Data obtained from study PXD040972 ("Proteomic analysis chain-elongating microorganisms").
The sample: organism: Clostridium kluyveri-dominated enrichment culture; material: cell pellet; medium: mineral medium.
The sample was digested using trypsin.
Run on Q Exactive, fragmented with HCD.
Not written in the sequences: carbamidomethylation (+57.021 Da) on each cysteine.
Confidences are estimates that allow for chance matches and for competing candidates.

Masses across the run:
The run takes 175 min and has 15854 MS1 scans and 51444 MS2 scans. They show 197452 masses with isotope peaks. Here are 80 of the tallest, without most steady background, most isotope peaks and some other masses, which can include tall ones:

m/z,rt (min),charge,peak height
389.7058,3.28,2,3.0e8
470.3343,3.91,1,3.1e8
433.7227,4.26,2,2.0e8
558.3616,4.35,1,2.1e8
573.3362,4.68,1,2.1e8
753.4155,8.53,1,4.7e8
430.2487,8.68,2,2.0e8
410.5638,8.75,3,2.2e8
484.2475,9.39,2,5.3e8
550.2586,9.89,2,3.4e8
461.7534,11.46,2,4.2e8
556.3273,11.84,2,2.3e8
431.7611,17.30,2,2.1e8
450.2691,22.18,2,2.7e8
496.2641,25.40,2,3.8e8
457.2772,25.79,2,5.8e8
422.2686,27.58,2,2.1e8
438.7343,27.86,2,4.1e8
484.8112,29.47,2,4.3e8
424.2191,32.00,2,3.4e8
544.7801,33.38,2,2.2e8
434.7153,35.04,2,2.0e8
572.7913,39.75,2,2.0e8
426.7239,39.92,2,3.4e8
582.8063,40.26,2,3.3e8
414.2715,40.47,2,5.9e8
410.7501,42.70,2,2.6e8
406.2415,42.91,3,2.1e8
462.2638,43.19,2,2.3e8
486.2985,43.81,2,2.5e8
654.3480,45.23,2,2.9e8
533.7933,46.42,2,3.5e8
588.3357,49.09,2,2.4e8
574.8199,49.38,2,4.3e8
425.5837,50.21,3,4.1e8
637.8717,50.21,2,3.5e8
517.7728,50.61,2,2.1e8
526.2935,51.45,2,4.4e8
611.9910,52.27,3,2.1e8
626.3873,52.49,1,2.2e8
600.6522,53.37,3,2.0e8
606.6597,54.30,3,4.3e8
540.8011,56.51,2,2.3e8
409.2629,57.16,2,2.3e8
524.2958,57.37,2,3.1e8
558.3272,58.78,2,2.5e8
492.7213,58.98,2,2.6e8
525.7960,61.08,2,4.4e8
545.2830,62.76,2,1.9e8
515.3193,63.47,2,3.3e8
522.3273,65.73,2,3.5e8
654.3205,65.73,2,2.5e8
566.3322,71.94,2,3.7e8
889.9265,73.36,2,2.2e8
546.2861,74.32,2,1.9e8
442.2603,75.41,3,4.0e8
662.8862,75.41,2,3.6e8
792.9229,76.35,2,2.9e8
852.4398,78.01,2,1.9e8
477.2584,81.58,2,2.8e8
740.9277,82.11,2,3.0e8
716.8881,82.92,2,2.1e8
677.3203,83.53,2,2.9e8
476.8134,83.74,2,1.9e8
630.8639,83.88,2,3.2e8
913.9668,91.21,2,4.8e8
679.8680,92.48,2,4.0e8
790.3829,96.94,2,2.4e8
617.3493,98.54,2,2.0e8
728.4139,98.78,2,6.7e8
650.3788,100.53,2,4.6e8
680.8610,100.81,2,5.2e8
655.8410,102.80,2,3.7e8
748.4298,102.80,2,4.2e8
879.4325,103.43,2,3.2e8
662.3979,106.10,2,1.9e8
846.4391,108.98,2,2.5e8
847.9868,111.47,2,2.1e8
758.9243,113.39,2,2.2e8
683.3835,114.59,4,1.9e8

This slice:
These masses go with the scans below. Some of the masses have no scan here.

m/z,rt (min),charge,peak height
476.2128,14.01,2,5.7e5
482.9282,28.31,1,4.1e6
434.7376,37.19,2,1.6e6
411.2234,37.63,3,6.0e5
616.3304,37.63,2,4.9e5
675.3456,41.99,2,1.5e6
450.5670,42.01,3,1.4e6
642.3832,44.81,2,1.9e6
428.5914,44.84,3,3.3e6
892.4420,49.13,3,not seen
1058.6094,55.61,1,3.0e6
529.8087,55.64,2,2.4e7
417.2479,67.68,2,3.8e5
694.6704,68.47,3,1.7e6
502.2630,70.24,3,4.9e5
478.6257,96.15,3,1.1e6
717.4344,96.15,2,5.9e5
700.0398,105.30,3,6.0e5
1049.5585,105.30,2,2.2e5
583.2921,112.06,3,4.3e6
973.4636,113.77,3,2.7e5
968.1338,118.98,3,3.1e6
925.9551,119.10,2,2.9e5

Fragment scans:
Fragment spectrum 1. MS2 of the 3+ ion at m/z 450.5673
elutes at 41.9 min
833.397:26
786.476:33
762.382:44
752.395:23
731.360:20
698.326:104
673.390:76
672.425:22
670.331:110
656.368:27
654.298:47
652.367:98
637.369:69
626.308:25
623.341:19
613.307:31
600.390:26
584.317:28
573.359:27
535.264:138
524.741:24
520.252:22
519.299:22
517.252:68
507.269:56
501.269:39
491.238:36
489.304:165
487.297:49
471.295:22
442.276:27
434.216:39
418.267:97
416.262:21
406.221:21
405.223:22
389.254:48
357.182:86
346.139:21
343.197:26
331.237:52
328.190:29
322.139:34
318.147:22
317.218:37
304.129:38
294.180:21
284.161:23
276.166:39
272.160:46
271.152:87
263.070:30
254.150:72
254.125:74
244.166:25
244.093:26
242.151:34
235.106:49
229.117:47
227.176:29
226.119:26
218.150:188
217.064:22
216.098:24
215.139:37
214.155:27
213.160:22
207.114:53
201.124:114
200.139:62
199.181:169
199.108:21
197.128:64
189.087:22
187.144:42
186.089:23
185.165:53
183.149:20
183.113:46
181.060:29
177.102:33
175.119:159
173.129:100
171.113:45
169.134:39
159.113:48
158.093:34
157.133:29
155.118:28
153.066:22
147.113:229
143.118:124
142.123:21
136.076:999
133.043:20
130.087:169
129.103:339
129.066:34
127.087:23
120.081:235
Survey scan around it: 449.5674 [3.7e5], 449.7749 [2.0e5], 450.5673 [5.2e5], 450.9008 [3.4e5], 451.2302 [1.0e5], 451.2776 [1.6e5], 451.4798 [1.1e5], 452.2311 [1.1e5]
Assignments: y1 at 147.113; y2 at 218.150; y3 at 331.237; y4 at 418.267; y5 at 489.304; y6 at 652.367; b2 at 271.152; b3 at 434.216; b4 at 535.264; b5 at 698.326; y1-H2O at 129.103; y1-NH3 at 130.087; y2-H2O at 200.139; y2-NH3 at 201.124; y5-H2O at 471.295; b2-NH3 at 254.125; b4-H2O at 517.252; a3 at 406.221; a4 at 507.269; a5 at 670.331; internal YA-CO at 207.114; internal YA at 235.106; internal ASI-H2O at 254.150; internal ASI at 272.160; internal YAS-H2O at 304.129; internal YAS at 322.139; internal ASIA at 343.197; imm(Y) at 136.076
Best hit: NRYTYYASIAK - 0.99

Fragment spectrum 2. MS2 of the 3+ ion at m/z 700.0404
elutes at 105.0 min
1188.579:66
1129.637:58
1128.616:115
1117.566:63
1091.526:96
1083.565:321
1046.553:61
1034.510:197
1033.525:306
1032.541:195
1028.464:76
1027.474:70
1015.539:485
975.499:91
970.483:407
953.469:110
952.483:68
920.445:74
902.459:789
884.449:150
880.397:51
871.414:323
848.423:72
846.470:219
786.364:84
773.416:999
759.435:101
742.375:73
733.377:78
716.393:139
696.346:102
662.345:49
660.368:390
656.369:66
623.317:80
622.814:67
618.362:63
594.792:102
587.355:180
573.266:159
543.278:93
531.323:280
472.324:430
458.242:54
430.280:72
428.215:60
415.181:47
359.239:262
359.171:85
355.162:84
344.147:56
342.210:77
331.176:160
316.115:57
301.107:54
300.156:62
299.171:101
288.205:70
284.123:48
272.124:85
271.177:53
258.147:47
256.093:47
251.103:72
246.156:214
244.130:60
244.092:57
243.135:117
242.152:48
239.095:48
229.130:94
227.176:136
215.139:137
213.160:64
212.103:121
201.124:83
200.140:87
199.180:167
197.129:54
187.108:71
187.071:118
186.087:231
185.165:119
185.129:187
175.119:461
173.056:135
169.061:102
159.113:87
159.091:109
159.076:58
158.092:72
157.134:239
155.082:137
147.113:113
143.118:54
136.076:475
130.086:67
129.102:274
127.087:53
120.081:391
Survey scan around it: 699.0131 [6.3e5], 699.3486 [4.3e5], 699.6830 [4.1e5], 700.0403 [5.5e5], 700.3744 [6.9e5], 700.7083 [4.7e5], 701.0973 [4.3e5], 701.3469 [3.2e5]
Assignments: y1 at 175.119; y2 at 246.156; y3 at 359.239; y4 at 472.324; y5 at 587.355; y6 at 716.393; y7 at 773.416; y8 at 902.459; y9 at 1015.539; y10 at 1128.616; b2 at 185.129; b3 at 299.171; b4 at 428.215; b7 at 742.375; b8 at 871.414; b9 at 970.483; b10 at 1083.565; y1-NH3 at 158.092; y2-NH3 at 229.130; y3-NH3 at 342.210; y8-H2O at 884.449; b9-H2O at 952.483; a2 at 157.134; a3 at 271.177; internal GE-CO at 159.076; internal GE-H2O at 169.061; internal VI-CO at 185.165; internal GE at 187.071; internal II-CO at 199.180; internal VI at 213.160; internal IE-CO at 215.139; internal II at 227.176; internal IE at 243.135; internal NE at 244.092; internal EK at 258.147; internal IEG at 300.156; internal GEE at 316.115; internal GEEV at 415.181
Best hit: ALNEKGEEVIIEGEDLLAR - 0.99

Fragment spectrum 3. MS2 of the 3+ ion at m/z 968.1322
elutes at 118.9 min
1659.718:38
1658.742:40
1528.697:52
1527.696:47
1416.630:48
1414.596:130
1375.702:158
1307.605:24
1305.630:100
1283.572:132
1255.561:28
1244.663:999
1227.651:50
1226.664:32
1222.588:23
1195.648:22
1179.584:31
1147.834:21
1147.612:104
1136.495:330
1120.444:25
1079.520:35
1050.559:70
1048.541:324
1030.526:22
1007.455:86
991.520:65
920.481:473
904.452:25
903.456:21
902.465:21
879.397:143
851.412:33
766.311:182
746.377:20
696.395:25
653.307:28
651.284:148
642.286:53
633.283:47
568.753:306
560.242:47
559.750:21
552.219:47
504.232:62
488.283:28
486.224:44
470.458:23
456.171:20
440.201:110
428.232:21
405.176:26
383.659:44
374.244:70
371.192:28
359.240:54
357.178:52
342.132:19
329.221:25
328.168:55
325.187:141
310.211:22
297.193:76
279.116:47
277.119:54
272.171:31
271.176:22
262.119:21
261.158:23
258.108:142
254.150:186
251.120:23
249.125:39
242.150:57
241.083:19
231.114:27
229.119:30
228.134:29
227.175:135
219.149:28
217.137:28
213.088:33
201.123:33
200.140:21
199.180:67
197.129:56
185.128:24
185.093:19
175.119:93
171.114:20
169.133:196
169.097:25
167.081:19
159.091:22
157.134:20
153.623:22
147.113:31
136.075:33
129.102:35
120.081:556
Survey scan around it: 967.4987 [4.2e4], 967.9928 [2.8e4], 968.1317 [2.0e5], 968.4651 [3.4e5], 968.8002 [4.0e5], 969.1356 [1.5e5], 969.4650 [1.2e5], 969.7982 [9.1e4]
Assignments: y1 at 175.119; y3 at 359.240; y4 at 488.283; y8 at 920.481; y9 at 991.520; y10 at 1048.541; y11 at 1147.612; y12 at 1244.663; y13 at 1375.702; b5 at 552.219; b6 at 651.284; b7 at 766.311; b7++ at 383.659; b8 at 879.397; b8++ at 440.201; b9 at 1007.455; b9++ at 504.232; b10 at 1136.495; b10++ at 568.753; b11 at 1283.572; b11++ at 642.286; b12 at 1414.596; b13 at 1527.696; b14 at 1658.742; y2-NH3 at 271.176; y8-H2O at 902.465; y8-NH3 at 903.456; y10-H2O at 1030.526; b10-H2O++ at 559.750; b10-NH3++ at 560.242; internal AL-CO at 157.134; internal PS-H2O at 167.081; internal AP at 169.097; internal PV-CO at 169.133; internal PS at 185.093; internal AL at 185.128; internal PV at 197.129; internal DL-CO at 201.123; internal VGA at 228.134; internal DL at 229.119; internal FT-H2O at 231.114; internal LQ at 242.150; internal FT at 249.125; internal FM-CO at 251.120; internal PVG at 254.150; internal QE at 258.108; internal EF at 277.119; internal FM at 279.116; internal PVGA at 325.187; internal MPV at 328.168; internal DLQ at 357.178; internal LQE at 371.192; internal QEF at 405.176; imm(F) at 120.081; b13 iso1 at 1528.697
Best hit: HADNNVDLQEFMIMPVGAPSFTEALR - 0.99

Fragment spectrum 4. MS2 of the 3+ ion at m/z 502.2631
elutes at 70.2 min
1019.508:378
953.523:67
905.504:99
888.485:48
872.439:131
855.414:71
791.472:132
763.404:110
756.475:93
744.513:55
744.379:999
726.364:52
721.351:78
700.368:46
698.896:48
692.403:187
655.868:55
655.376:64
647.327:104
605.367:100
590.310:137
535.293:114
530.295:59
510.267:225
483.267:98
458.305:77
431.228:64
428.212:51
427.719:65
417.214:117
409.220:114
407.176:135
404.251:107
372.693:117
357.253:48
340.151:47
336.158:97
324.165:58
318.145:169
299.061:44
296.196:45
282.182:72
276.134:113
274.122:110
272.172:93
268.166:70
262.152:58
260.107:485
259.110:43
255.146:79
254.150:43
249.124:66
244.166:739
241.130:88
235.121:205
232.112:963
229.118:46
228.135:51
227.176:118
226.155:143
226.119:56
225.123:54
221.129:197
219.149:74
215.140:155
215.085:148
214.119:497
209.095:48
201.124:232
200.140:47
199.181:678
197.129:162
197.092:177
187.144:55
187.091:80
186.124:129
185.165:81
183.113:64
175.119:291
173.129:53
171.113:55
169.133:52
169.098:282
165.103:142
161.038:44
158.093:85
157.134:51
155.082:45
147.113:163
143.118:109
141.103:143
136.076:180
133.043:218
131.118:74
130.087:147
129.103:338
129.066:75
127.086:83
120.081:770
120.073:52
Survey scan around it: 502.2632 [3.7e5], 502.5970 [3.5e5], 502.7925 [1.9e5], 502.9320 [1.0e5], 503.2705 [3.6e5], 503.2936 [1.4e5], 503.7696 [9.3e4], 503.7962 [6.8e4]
Assignments: y1 at 175.119; y2 at 262.152; y3 at 409.220; y4 at 510.267; y5 at 647.327; y5++ at 324.165; y6 at 744.379; y6++ at 372.693; y7 at 872.439; y8 at 1019.508; b2 at 227.176; y1-NH3 at 158.093; y6-H2O at 726.364; y7-NH3 at 855.414; y7-H2O++ at 427.719; y7-NH3++ at 428.212; a2 at 199.181; internal TFS-H2O at 318.145; internal TFS at 336.158; internal CVF at 407.176; imm(F) at 120.081; imm(C(cam)) at 133.043
Best hit: IICVFQPHTFSR - 0.99

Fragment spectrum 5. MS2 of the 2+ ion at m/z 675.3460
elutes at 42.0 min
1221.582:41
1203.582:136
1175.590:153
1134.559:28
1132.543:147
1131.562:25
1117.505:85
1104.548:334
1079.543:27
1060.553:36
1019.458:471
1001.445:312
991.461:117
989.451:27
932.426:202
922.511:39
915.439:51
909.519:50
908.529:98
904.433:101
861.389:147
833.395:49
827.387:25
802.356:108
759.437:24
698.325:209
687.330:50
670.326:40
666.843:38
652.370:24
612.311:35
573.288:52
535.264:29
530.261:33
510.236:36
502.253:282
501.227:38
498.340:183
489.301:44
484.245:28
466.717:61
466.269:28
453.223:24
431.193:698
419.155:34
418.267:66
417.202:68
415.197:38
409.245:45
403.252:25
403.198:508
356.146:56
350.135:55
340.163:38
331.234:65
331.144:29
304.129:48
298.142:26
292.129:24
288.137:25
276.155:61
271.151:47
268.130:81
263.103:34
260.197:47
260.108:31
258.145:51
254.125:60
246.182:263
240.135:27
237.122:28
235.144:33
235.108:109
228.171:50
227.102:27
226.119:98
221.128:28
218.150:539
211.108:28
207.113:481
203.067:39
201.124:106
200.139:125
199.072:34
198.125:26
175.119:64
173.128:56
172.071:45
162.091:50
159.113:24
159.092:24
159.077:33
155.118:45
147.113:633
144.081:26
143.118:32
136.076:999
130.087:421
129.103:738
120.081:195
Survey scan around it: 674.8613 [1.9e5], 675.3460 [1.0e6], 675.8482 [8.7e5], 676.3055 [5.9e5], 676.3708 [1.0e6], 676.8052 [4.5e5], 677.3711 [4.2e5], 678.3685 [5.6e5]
Same neutral mass as scan 1, in a different charge state and at about the same time. Shared peaks include scan 1's b4, b5, y1, y2, y3, y4, y5 and y6.
Assignments: y1 at 147.113; y2 at 218.150; y3 at 331.234; y4 at 418.267; y5 at 489.301; y6 at 652.370; y9 at 1079.543; b2 at 271.151; b4 at 535.264; b5 at 698.325; b6 at 861.389; b7 at 932.426; b7++ at 466.717; b8 at 1019.458; b8++ at 510.236; b9 at 1132.543; b10 at 1203.582; y1-H2O at 129.103; y1-NH3 at 130.087; y2-H2O at 200.139; y2-NH3 at 201.124; b2-NH3 at 254.125; b8-H2O at 1001.445; b8-H2O++ at 501.227; a6 at 833.395; a7 at 904.433; a8 at 991.461; a9 at 1104.548; a10 at 1175.590; internal AS at 159.077; internal YA-CO at 207.113; internal YA at 235.108; imm(Y) at 136.076
Best hit: NRYTYYASIAK - 0.99

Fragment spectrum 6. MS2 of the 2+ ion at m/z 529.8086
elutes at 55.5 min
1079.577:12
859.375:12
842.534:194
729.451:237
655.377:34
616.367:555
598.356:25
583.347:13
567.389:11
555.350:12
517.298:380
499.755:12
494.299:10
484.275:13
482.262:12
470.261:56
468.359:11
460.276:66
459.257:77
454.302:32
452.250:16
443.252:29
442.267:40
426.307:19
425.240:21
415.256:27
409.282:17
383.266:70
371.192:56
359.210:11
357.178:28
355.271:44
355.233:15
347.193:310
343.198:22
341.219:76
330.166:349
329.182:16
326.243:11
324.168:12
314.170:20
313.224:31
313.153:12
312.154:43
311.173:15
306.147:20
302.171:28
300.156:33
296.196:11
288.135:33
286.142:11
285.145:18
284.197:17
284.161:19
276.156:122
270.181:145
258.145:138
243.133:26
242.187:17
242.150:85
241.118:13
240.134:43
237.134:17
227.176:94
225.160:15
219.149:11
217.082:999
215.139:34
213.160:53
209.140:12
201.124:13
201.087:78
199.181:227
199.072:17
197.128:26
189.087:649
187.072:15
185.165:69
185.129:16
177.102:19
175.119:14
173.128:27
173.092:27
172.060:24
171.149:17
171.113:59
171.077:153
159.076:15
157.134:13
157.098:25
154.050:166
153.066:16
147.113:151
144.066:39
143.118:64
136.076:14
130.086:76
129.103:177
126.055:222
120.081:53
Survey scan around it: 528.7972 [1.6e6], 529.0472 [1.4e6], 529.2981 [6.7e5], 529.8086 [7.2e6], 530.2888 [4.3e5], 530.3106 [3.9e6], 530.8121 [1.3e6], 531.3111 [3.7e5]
Assignments: y1 at 147.113; y2 at 276.156; y3 at 347.193; y4 at 460.276; y5 at 517.298; y6 at 616.367; y7 at 729.451; y8 at 842.534; b2 at 217.082; b3 at 330.166; b4 at 443.252; y1-H2O at 129.103; y1-NH3 at 130.086; y2-H2O at 258.145; y3-H2O at 329.182; y4-H2O at 442.267; y6-H2O at 598.356; b2-H2O at 199.072; b3-H2O at 312.154; b4-H2O at 425.240; a2 at 189.087; a3 at 302.171; a4 at 415.256; internal GI-CO at 143.118; internal VG at 157.098; internal IA-CO at 157.134; internal GI at 171.113; internal AE-CO at 173.092; internal IA at 185.129; internal IV-CO at 185.165; internal LI-CO at 199.181; internal AE at 201.087; internal IV at 213.160; internal EL-CO at 215.139; internal LI at 227.176; internal GIA at 242.150; internal EL at 243.133; internal IVG at 270.181; internal IAE at 314.170; internal LIV at 326.243; internal VGIA at 341.219; internal GIAE at 371.192; internal LIVG at 383.266
Best hit: SELIVGIAEK - 0.99

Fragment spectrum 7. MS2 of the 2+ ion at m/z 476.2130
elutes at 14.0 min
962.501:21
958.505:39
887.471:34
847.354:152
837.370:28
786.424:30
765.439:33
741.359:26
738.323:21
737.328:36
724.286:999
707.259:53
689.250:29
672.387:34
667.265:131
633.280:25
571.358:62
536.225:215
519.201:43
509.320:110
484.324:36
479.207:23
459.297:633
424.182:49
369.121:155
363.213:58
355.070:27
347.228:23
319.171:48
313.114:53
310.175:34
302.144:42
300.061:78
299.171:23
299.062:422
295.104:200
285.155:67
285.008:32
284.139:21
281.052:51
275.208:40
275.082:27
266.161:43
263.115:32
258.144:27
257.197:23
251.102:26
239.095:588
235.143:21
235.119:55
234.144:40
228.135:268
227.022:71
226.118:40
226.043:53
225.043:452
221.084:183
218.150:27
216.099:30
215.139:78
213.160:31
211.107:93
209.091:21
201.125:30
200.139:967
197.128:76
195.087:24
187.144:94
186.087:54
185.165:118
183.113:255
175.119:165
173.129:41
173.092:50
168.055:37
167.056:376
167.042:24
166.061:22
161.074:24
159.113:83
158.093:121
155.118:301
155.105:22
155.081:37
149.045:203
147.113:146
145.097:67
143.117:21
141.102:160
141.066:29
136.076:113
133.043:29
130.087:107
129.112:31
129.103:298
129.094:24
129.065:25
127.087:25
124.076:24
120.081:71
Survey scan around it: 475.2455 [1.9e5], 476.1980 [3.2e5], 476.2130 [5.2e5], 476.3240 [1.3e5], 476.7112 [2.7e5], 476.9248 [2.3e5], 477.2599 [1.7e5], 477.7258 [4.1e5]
Assignments: y1 at 175.119; y3 at 319.171; y4 at 479.207; y5 at 536.225; y6 at 667.265; y7 at 724.286; y8 at 837.370; b2 at 228.135; b3 at 285.155; y1-NH3 at 158.093; y3-NH3 at 302.144; y5-NH3 at 519.201; y7-NH3 at 707.259; b2-NH3 at 211.107; a2 at 200.139; internal GCG at 275.082; imm(C(cam)) at 133.043
Best hit: NIGMGCGSR - 0.90

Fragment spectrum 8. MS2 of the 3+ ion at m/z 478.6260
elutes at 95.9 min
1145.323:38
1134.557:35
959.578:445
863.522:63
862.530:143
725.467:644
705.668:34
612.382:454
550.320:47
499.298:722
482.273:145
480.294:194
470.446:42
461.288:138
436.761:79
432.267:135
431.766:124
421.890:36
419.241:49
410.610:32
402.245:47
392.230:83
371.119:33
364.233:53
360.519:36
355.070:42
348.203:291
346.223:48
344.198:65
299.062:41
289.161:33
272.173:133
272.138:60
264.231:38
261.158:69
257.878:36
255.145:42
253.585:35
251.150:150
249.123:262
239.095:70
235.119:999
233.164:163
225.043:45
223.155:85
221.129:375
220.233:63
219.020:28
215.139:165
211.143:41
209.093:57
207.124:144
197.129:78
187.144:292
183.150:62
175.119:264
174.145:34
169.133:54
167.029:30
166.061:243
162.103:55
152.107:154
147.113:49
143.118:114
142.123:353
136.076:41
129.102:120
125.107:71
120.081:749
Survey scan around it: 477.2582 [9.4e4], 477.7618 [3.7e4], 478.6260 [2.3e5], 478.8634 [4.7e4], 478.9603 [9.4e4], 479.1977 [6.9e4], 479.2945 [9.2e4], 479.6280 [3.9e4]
Assignments: y1 at 175.119; y2 at 289.161; y3 at 402.245; y4 at 499.298; y5 at 612.382; y6 at 725.467; y7 at 862.530; y7++ at 431.766; y8 at 959.578; y8++ at 480.294; b2 at 215.139; y2-NH3 at 272.138; y4-NH3 at 482.273; b2-H2O at 197.129; b3-H2O at 344.198; a2 at 187.144; internal IP-CO at 183.150; internal PH-CO at 207.124; internal IP at 211.143; internal TF-CO at 221.129; internal HL-CO at 223.155; internal FI-CO at 233.164; internal PH at 235.119; internal TF at 249.123; internal HL at 251.150; internal FI at 261.158; internal IPH at 348.203; internal HLI at 364.233; internal IPHL at 461.288; imm(F) at 120.081; y7++ iso1 at 432.267
Best hit: LTFIPHLIPINR - 0.99

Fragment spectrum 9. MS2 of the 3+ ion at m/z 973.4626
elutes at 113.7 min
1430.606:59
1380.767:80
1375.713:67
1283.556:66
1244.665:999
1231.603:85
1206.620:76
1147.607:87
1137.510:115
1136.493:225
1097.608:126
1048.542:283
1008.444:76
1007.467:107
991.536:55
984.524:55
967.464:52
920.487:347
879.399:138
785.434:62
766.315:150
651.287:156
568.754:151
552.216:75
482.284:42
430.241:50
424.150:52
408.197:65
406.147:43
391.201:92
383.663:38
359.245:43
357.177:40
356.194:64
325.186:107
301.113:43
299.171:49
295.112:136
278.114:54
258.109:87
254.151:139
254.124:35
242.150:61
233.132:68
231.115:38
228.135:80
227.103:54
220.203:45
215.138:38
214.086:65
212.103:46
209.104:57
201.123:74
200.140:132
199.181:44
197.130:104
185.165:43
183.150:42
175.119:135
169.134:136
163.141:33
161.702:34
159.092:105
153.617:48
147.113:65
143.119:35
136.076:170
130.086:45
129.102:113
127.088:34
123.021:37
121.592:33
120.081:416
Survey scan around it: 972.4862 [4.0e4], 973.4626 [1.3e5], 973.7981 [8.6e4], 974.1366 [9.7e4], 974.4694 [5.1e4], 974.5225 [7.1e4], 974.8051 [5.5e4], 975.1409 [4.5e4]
Relative to scan 3, the neutral mass is about 15.99 Da heavier. Recurring here: that scan's y1, y3, y8, y9, y10, y11, y12 and y13. Moved by the same mass: that scan's b12 to 1430.606.
Assignments: y1 at 175.119; y3 at 359.245; y8 at 920.487; y9 at 991.536; y10 at 1048.542; y11 at 1147.607; y12 at 1244.665; y13 at 1375.713; b2 at 209.104; b5 at 552.216; b6 at 651.287; b7 at 766.315; b7++ at 383.663; b8 at 879.399; b9 at 1007.467; b10 at 1136.493; b10++ at 568.754; b11 at 1283.556; b12 at 1430.606; precursor-H2O+++ at 967.464; internal PV-CO at 169.134; internal PV at 197.130; internal VGA at 228.135; internal LQ at 242.150; internal PVG at 254.151; internal QE at 258.109; internal FM[Oxidation] at 295.112; internal ADN at 301.113; internal PVGA at 325.186; internal DLQ at 357.177; internal FM[Oxidation]I at 408.197; imm(F) at 120.081
Best hit: HADNNVDLQEFM[Oxidation]IMPVGAPSFTEALR - 0.98

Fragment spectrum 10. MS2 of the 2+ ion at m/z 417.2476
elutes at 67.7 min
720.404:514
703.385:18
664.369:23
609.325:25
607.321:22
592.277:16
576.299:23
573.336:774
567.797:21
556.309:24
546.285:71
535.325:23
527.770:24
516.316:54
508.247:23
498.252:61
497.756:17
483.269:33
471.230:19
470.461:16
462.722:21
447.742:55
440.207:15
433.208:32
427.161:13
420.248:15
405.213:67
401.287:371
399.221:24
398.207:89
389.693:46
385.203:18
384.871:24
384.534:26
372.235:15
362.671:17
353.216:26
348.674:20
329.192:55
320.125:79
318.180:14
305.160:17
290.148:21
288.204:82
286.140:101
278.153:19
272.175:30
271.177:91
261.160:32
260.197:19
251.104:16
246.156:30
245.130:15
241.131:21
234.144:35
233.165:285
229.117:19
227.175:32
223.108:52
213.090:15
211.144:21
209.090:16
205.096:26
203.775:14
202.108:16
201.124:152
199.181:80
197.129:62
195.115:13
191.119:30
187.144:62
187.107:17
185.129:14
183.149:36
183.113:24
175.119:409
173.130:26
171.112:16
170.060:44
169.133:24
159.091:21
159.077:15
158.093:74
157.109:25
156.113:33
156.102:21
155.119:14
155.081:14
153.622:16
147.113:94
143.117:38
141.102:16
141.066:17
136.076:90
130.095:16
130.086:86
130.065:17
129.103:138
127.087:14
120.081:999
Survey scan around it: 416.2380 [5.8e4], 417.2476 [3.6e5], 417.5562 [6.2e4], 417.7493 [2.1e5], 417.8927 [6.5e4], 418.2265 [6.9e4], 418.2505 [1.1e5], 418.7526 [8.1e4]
Assignments: y1 at 175.119; y2 at 288.204; y3 at 401.287; y4 at 516.316; y5 at 573.336; y6 at 720.404; b2 at 261.160; b3 at 318.180; b4 at 433.208; y1-H2O at 157.109; y1-NH3 at 158.093; y2-NH3 at 271.177; y5-NH3 at 556.309; y6-NH3 at 703.385; a2 at 233.165; a4 at 405.213; internal II-CO at 199.181; internal DI-CO at 201.124; internal FG at 205.096; internal II at 227.175; internal DI at 229.117; internal GDI at 286.140; internal FGD at 320.125; internal GDII at 399.221; imm(F) at 120.081
Best hit: IFGDIIR - 0.99

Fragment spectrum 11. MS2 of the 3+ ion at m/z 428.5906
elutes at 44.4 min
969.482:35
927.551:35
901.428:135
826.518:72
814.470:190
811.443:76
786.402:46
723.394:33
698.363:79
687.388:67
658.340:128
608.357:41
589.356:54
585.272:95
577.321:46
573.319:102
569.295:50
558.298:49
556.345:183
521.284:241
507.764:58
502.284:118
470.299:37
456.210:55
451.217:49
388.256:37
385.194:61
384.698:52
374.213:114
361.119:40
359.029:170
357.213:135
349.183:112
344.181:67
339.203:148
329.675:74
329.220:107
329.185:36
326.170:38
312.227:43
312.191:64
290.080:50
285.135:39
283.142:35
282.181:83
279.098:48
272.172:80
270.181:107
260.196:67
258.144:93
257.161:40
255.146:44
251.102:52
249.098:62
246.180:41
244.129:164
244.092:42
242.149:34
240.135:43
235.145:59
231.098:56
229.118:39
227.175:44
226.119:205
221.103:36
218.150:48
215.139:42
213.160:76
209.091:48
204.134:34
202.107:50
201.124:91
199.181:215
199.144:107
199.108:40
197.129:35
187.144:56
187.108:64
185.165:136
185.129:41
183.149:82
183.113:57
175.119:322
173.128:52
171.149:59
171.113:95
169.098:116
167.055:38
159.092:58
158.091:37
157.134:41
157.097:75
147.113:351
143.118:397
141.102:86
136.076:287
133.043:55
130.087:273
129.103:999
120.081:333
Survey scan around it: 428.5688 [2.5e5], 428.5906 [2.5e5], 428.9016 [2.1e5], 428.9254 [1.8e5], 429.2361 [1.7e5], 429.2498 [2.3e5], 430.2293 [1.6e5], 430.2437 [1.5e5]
Assignments: y1 at 147.113; y2 at 246.180; y5 at 589.356; y7 at 814.470; y8 at 927.551; b2 at 229.118; b3 at 357.213; b4 at 470.299; y1-H2O at 129.103; y1-NH3 at 130.087; b3-H2O at 339.203; a2 at 201.124; a3 at 329.220
Best hit: IDKLPQTELVK - 0.98

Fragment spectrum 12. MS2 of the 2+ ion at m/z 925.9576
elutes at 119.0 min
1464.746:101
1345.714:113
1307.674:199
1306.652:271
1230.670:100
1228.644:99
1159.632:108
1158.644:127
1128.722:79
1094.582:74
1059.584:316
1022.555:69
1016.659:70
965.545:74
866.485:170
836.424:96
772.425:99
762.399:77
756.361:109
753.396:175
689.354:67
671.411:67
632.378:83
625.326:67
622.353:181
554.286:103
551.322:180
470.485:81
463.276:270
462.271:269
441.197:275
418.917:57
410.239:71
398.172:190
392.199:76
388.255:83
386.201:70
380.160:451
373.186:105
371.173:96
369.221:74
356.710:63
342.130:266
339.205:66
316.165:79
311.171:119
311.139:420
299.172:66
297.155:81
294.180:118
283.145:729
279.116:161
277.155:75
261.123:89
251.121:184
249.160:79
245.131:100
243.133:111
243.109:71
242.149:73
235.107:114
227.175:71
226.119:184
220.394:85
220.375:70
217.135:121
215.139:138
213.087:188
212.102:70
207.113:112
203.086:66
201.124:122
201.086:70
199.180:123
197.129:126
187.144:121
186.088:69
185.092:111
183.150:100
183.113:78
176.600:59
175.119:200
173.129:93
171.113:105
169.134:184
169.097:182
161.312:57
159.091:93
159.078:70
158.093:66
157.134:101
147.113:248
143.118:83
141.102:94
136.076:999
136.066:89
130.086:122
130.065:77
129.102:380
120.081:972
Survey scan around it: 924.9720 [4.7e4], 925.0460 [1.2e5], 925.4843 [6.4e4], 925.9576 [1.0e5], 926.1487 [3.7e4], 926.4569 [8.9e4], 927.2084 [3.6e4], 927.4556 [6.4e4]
Assignments: y1 at 147.113; y3 at 388.255; y4 at 551.322; y5 at 622.353; y6 at 753.396; y7 at 866.485; y8 at 965.545; y9 at 1094.582; y11 at 1306.652; b2 at 311.139; b3 at 398.172; y1-H2O at 129.102; y1-NH3 at 130.086; b3-H2O at 380.160; a2 at 283.145; internal PDE at 342.130; internal PDEV at 441.197; internal PDEVI at 554.286; imm(F) at 120.081; imm(Y) at 136.076
Best hit: YFSFPDEVIMAYQLK - 0.99

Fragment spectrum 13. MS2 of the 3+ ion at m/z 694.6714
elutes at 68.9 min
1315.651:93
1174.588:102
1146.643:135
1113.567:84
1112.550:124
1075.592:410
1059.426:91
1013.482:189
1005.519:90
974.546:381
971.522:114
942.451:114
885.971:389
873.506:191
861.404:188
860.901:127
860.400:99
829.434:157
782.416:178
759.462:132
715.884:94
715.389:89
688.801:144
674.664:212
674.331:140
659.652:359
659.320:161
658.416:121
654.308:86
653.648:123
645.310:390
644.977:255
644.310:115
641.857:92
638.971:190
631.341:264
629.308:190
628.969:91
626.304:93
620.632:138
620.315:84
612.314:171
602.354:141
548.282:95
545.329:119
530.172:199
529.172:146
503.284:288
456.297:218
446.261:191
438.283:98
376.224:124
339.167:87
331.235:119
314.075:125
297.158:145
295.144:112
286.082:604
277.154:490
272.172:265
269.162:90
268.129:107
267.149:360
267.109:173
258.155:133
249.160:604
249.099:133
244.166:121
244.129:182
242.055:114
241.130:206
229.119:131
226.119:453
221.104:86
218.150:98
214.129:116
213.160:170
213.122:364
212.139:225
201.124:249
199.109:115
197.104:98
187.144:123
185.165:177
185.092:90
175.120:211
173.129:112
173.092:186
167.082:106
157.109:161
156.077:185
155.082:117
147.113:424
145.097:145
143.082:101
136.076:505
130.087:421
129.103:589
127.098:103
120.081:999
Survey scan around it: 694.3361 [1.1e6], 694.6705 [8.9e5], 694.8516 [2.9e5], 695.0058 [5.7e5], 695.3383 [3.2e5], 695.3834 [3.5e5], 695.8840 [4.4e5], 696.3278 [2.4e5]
Assignments: -
Best hit: none found

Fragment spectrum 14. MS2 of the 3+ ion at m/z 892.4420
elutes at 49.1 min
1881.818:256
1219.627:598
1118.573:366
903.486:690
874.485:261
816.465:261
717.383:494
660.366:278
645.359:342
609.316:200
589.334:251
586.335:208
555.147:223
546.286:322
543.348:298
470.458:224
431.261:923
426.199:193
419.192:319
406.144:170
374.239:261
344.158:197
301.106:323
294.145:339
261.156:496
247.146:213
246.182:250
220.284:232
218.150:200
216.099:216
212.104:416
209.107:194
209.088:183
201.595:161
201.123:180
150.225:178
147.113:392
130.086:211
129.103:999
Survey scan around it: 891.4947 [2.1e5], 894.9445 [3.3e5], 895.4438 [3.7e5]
Assignments: y1 at 147.113; y2 at 246.182; y3 at 374.239; y5 at 589.334; y6 at 660.366; y7 at 717.383; y8 at 816.465; y9 at 903.486; y11 at 1118.573; y12 at 1219.627; b2 at 212.104; b4 at 426.199; y1-H2O at 129.103; y1-NH3 at 130.086; b3-NH3 at 294.145; internal GAS at 216.099; internal SQQ at 344.158
Best hit: NPVDTSDKSQDGIVTSQSVGASQQVK - 0.90

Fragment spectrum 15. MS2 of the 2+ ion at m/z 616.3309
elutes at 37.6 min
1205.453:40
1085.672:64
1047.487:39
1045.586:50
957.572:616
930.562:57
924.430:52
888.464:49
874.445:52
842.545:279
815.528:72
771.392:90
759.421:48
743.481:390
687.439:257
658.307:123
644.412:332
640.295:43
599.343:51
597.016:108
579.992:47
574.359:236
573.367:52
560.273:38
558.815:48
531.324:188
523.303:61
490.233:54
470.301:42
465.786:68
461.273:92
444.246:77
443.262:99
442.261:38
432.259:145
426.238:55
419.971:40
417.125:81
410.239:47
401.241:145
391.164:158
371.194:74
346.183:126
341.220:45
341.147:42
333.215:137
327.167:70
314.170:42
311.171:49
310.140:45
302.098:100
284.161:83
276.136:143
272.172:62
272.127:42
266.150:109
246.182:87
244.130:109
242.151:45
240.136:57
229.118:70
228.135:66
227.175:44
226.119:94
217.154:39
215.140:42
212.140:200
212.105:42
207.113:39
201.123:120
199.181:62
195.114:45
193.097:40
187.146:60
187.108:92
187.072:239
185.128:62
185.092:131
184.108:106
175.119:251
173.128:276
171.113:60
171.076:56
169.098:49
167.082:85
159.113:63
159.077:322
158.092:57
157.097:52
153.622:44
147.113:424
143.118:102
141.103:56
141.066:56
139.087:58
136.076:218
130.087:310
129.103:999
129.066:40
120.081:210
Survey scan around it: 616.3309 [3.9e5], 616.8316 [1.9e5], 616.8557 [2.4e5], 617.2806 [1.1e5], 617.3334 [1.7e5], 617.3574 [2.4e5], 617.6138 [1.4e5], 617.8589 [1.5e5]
Assignments: y1 at 147.113; y2 at 246.182; y3 at 333.215; y4 at 461.273; y5 at 574.359; y6 at 687.439; y7 at 815.528; y8 at 930.562; y8++ at 465.786; y9 at 1045.586; y9++ at 523.303; y10++ at 558.815; b2 at 187.072; b3 at 302.098; b4 at 417.125; b6 at 658.307; b7 at 771.392; y1-H2O at 129.103; y1-NH3 at 130.087; y4-H2O at 443.262; y4-NH3 at 444.246; b6-H2O at 640.295; a2 at 159.077; internal DKII at 470.301
Best hit: DADDKIIQSVK - 0.99

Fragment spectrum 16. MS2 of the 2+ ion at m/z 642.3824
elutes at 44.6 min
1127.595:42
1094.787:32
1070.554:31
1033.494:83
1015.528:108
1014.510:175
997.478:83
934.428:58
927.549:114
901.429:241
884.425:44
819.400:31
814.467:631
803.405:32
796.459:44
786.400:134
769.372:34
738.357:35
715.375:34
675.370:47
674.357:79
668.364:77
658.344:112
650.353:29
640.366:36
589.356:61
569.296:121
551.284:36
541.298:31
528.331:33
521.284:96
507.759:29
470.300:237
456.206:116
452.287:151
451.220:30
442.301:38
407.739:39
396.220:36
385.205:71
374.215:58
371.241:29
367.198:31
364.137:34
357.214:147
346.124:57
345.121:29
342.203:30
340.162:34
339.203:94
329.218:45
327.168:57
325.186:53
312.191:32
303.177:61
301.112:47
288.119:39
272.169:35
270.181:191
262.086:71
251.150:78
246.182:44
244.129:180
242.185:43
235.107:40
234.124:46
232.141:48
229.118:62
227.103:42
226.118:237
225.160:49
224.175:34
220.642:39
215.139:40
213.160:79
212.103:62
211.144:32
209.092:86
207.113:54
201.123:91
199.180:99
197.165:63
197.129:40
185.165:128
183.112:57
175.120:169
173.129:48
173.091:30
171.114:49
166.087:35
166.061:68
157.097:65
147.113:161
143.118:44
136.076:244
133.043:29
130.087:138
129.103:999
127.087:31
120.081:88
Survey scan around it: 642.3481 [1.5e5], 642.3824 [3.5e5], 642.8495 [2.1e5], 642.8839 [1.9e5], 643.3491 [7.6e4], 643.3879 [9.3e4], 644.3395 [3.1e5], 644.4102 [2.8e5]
The same neutral mass as scan 11, at another charge and at about the same time. Shared peaks include scan 11's b2, b3, b4, y1, y2, y5, y7 and y8.
Assignments: y1 at 147.113; y2 at 246.182; y5 at 589.356; y7 at 814.467; y7++ at 407.739; y8 at 927.549; y9++ at 528.331; b2 at 229.118; b3 at 357.214; b4 at 470.300; b7 at 796.459; y1-H2O at 129.103; y1-NH3 at 130.087; b3-H2O at 339.203; b4-H2O at 452.287; a2 at 201.123; a3 at 329.218; a4 at 442.301; internal PQT at 327.168; internal ELV at 342.203; internal PQTE at 456.206; internal PQTEL at 569.296; internal PQTELV at 668.364
Best hit: IDKLPQTELVK - 0.99

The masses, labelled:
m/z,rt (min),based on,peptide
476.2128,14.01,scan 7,NIGMGCGSR
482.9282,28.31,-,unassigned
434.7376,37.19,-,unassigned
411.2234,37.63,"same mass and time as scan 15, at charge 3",DADDKIIQSVK
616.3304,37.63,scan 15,DADDKIIQSVK
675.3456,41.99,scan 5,NRYTYYASIAK
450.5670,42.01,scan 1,NRYTYYASIAK
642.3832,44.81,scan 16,IDKLPQTELVK
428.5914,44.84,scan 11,IDKLPQTELVK
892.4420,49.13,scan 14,NPVDTSDKSQDGIVTSQSVGASQQVK
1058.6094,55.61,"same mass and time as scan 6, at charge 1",SELIVGIAEK
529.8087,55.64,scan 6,SELIVGIAEK
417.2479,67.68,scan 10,IFGDIIR
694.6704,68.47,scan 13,unassigned
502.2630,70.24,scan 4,IICVFQPHTFSR
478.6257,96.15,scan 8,LTFIPHLIPINR
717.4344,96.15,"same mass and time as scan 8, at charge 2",LTFIPHLIPINR
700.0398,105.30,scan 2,ALNEKGEEVIIEGEDLLAR
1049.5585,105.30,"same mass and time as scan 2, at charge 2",ALNEKGEEVIIEGEDLLAR
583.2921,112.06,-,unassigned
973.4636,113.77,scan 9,HADNNVDLQEFM[Oxidation]IMPVGAPSFTEALR
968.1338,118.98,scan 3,HADNNVDLQEFMIMPVGAPSFTEALR
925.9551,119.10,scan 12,YFSFPDEVIMAYQLK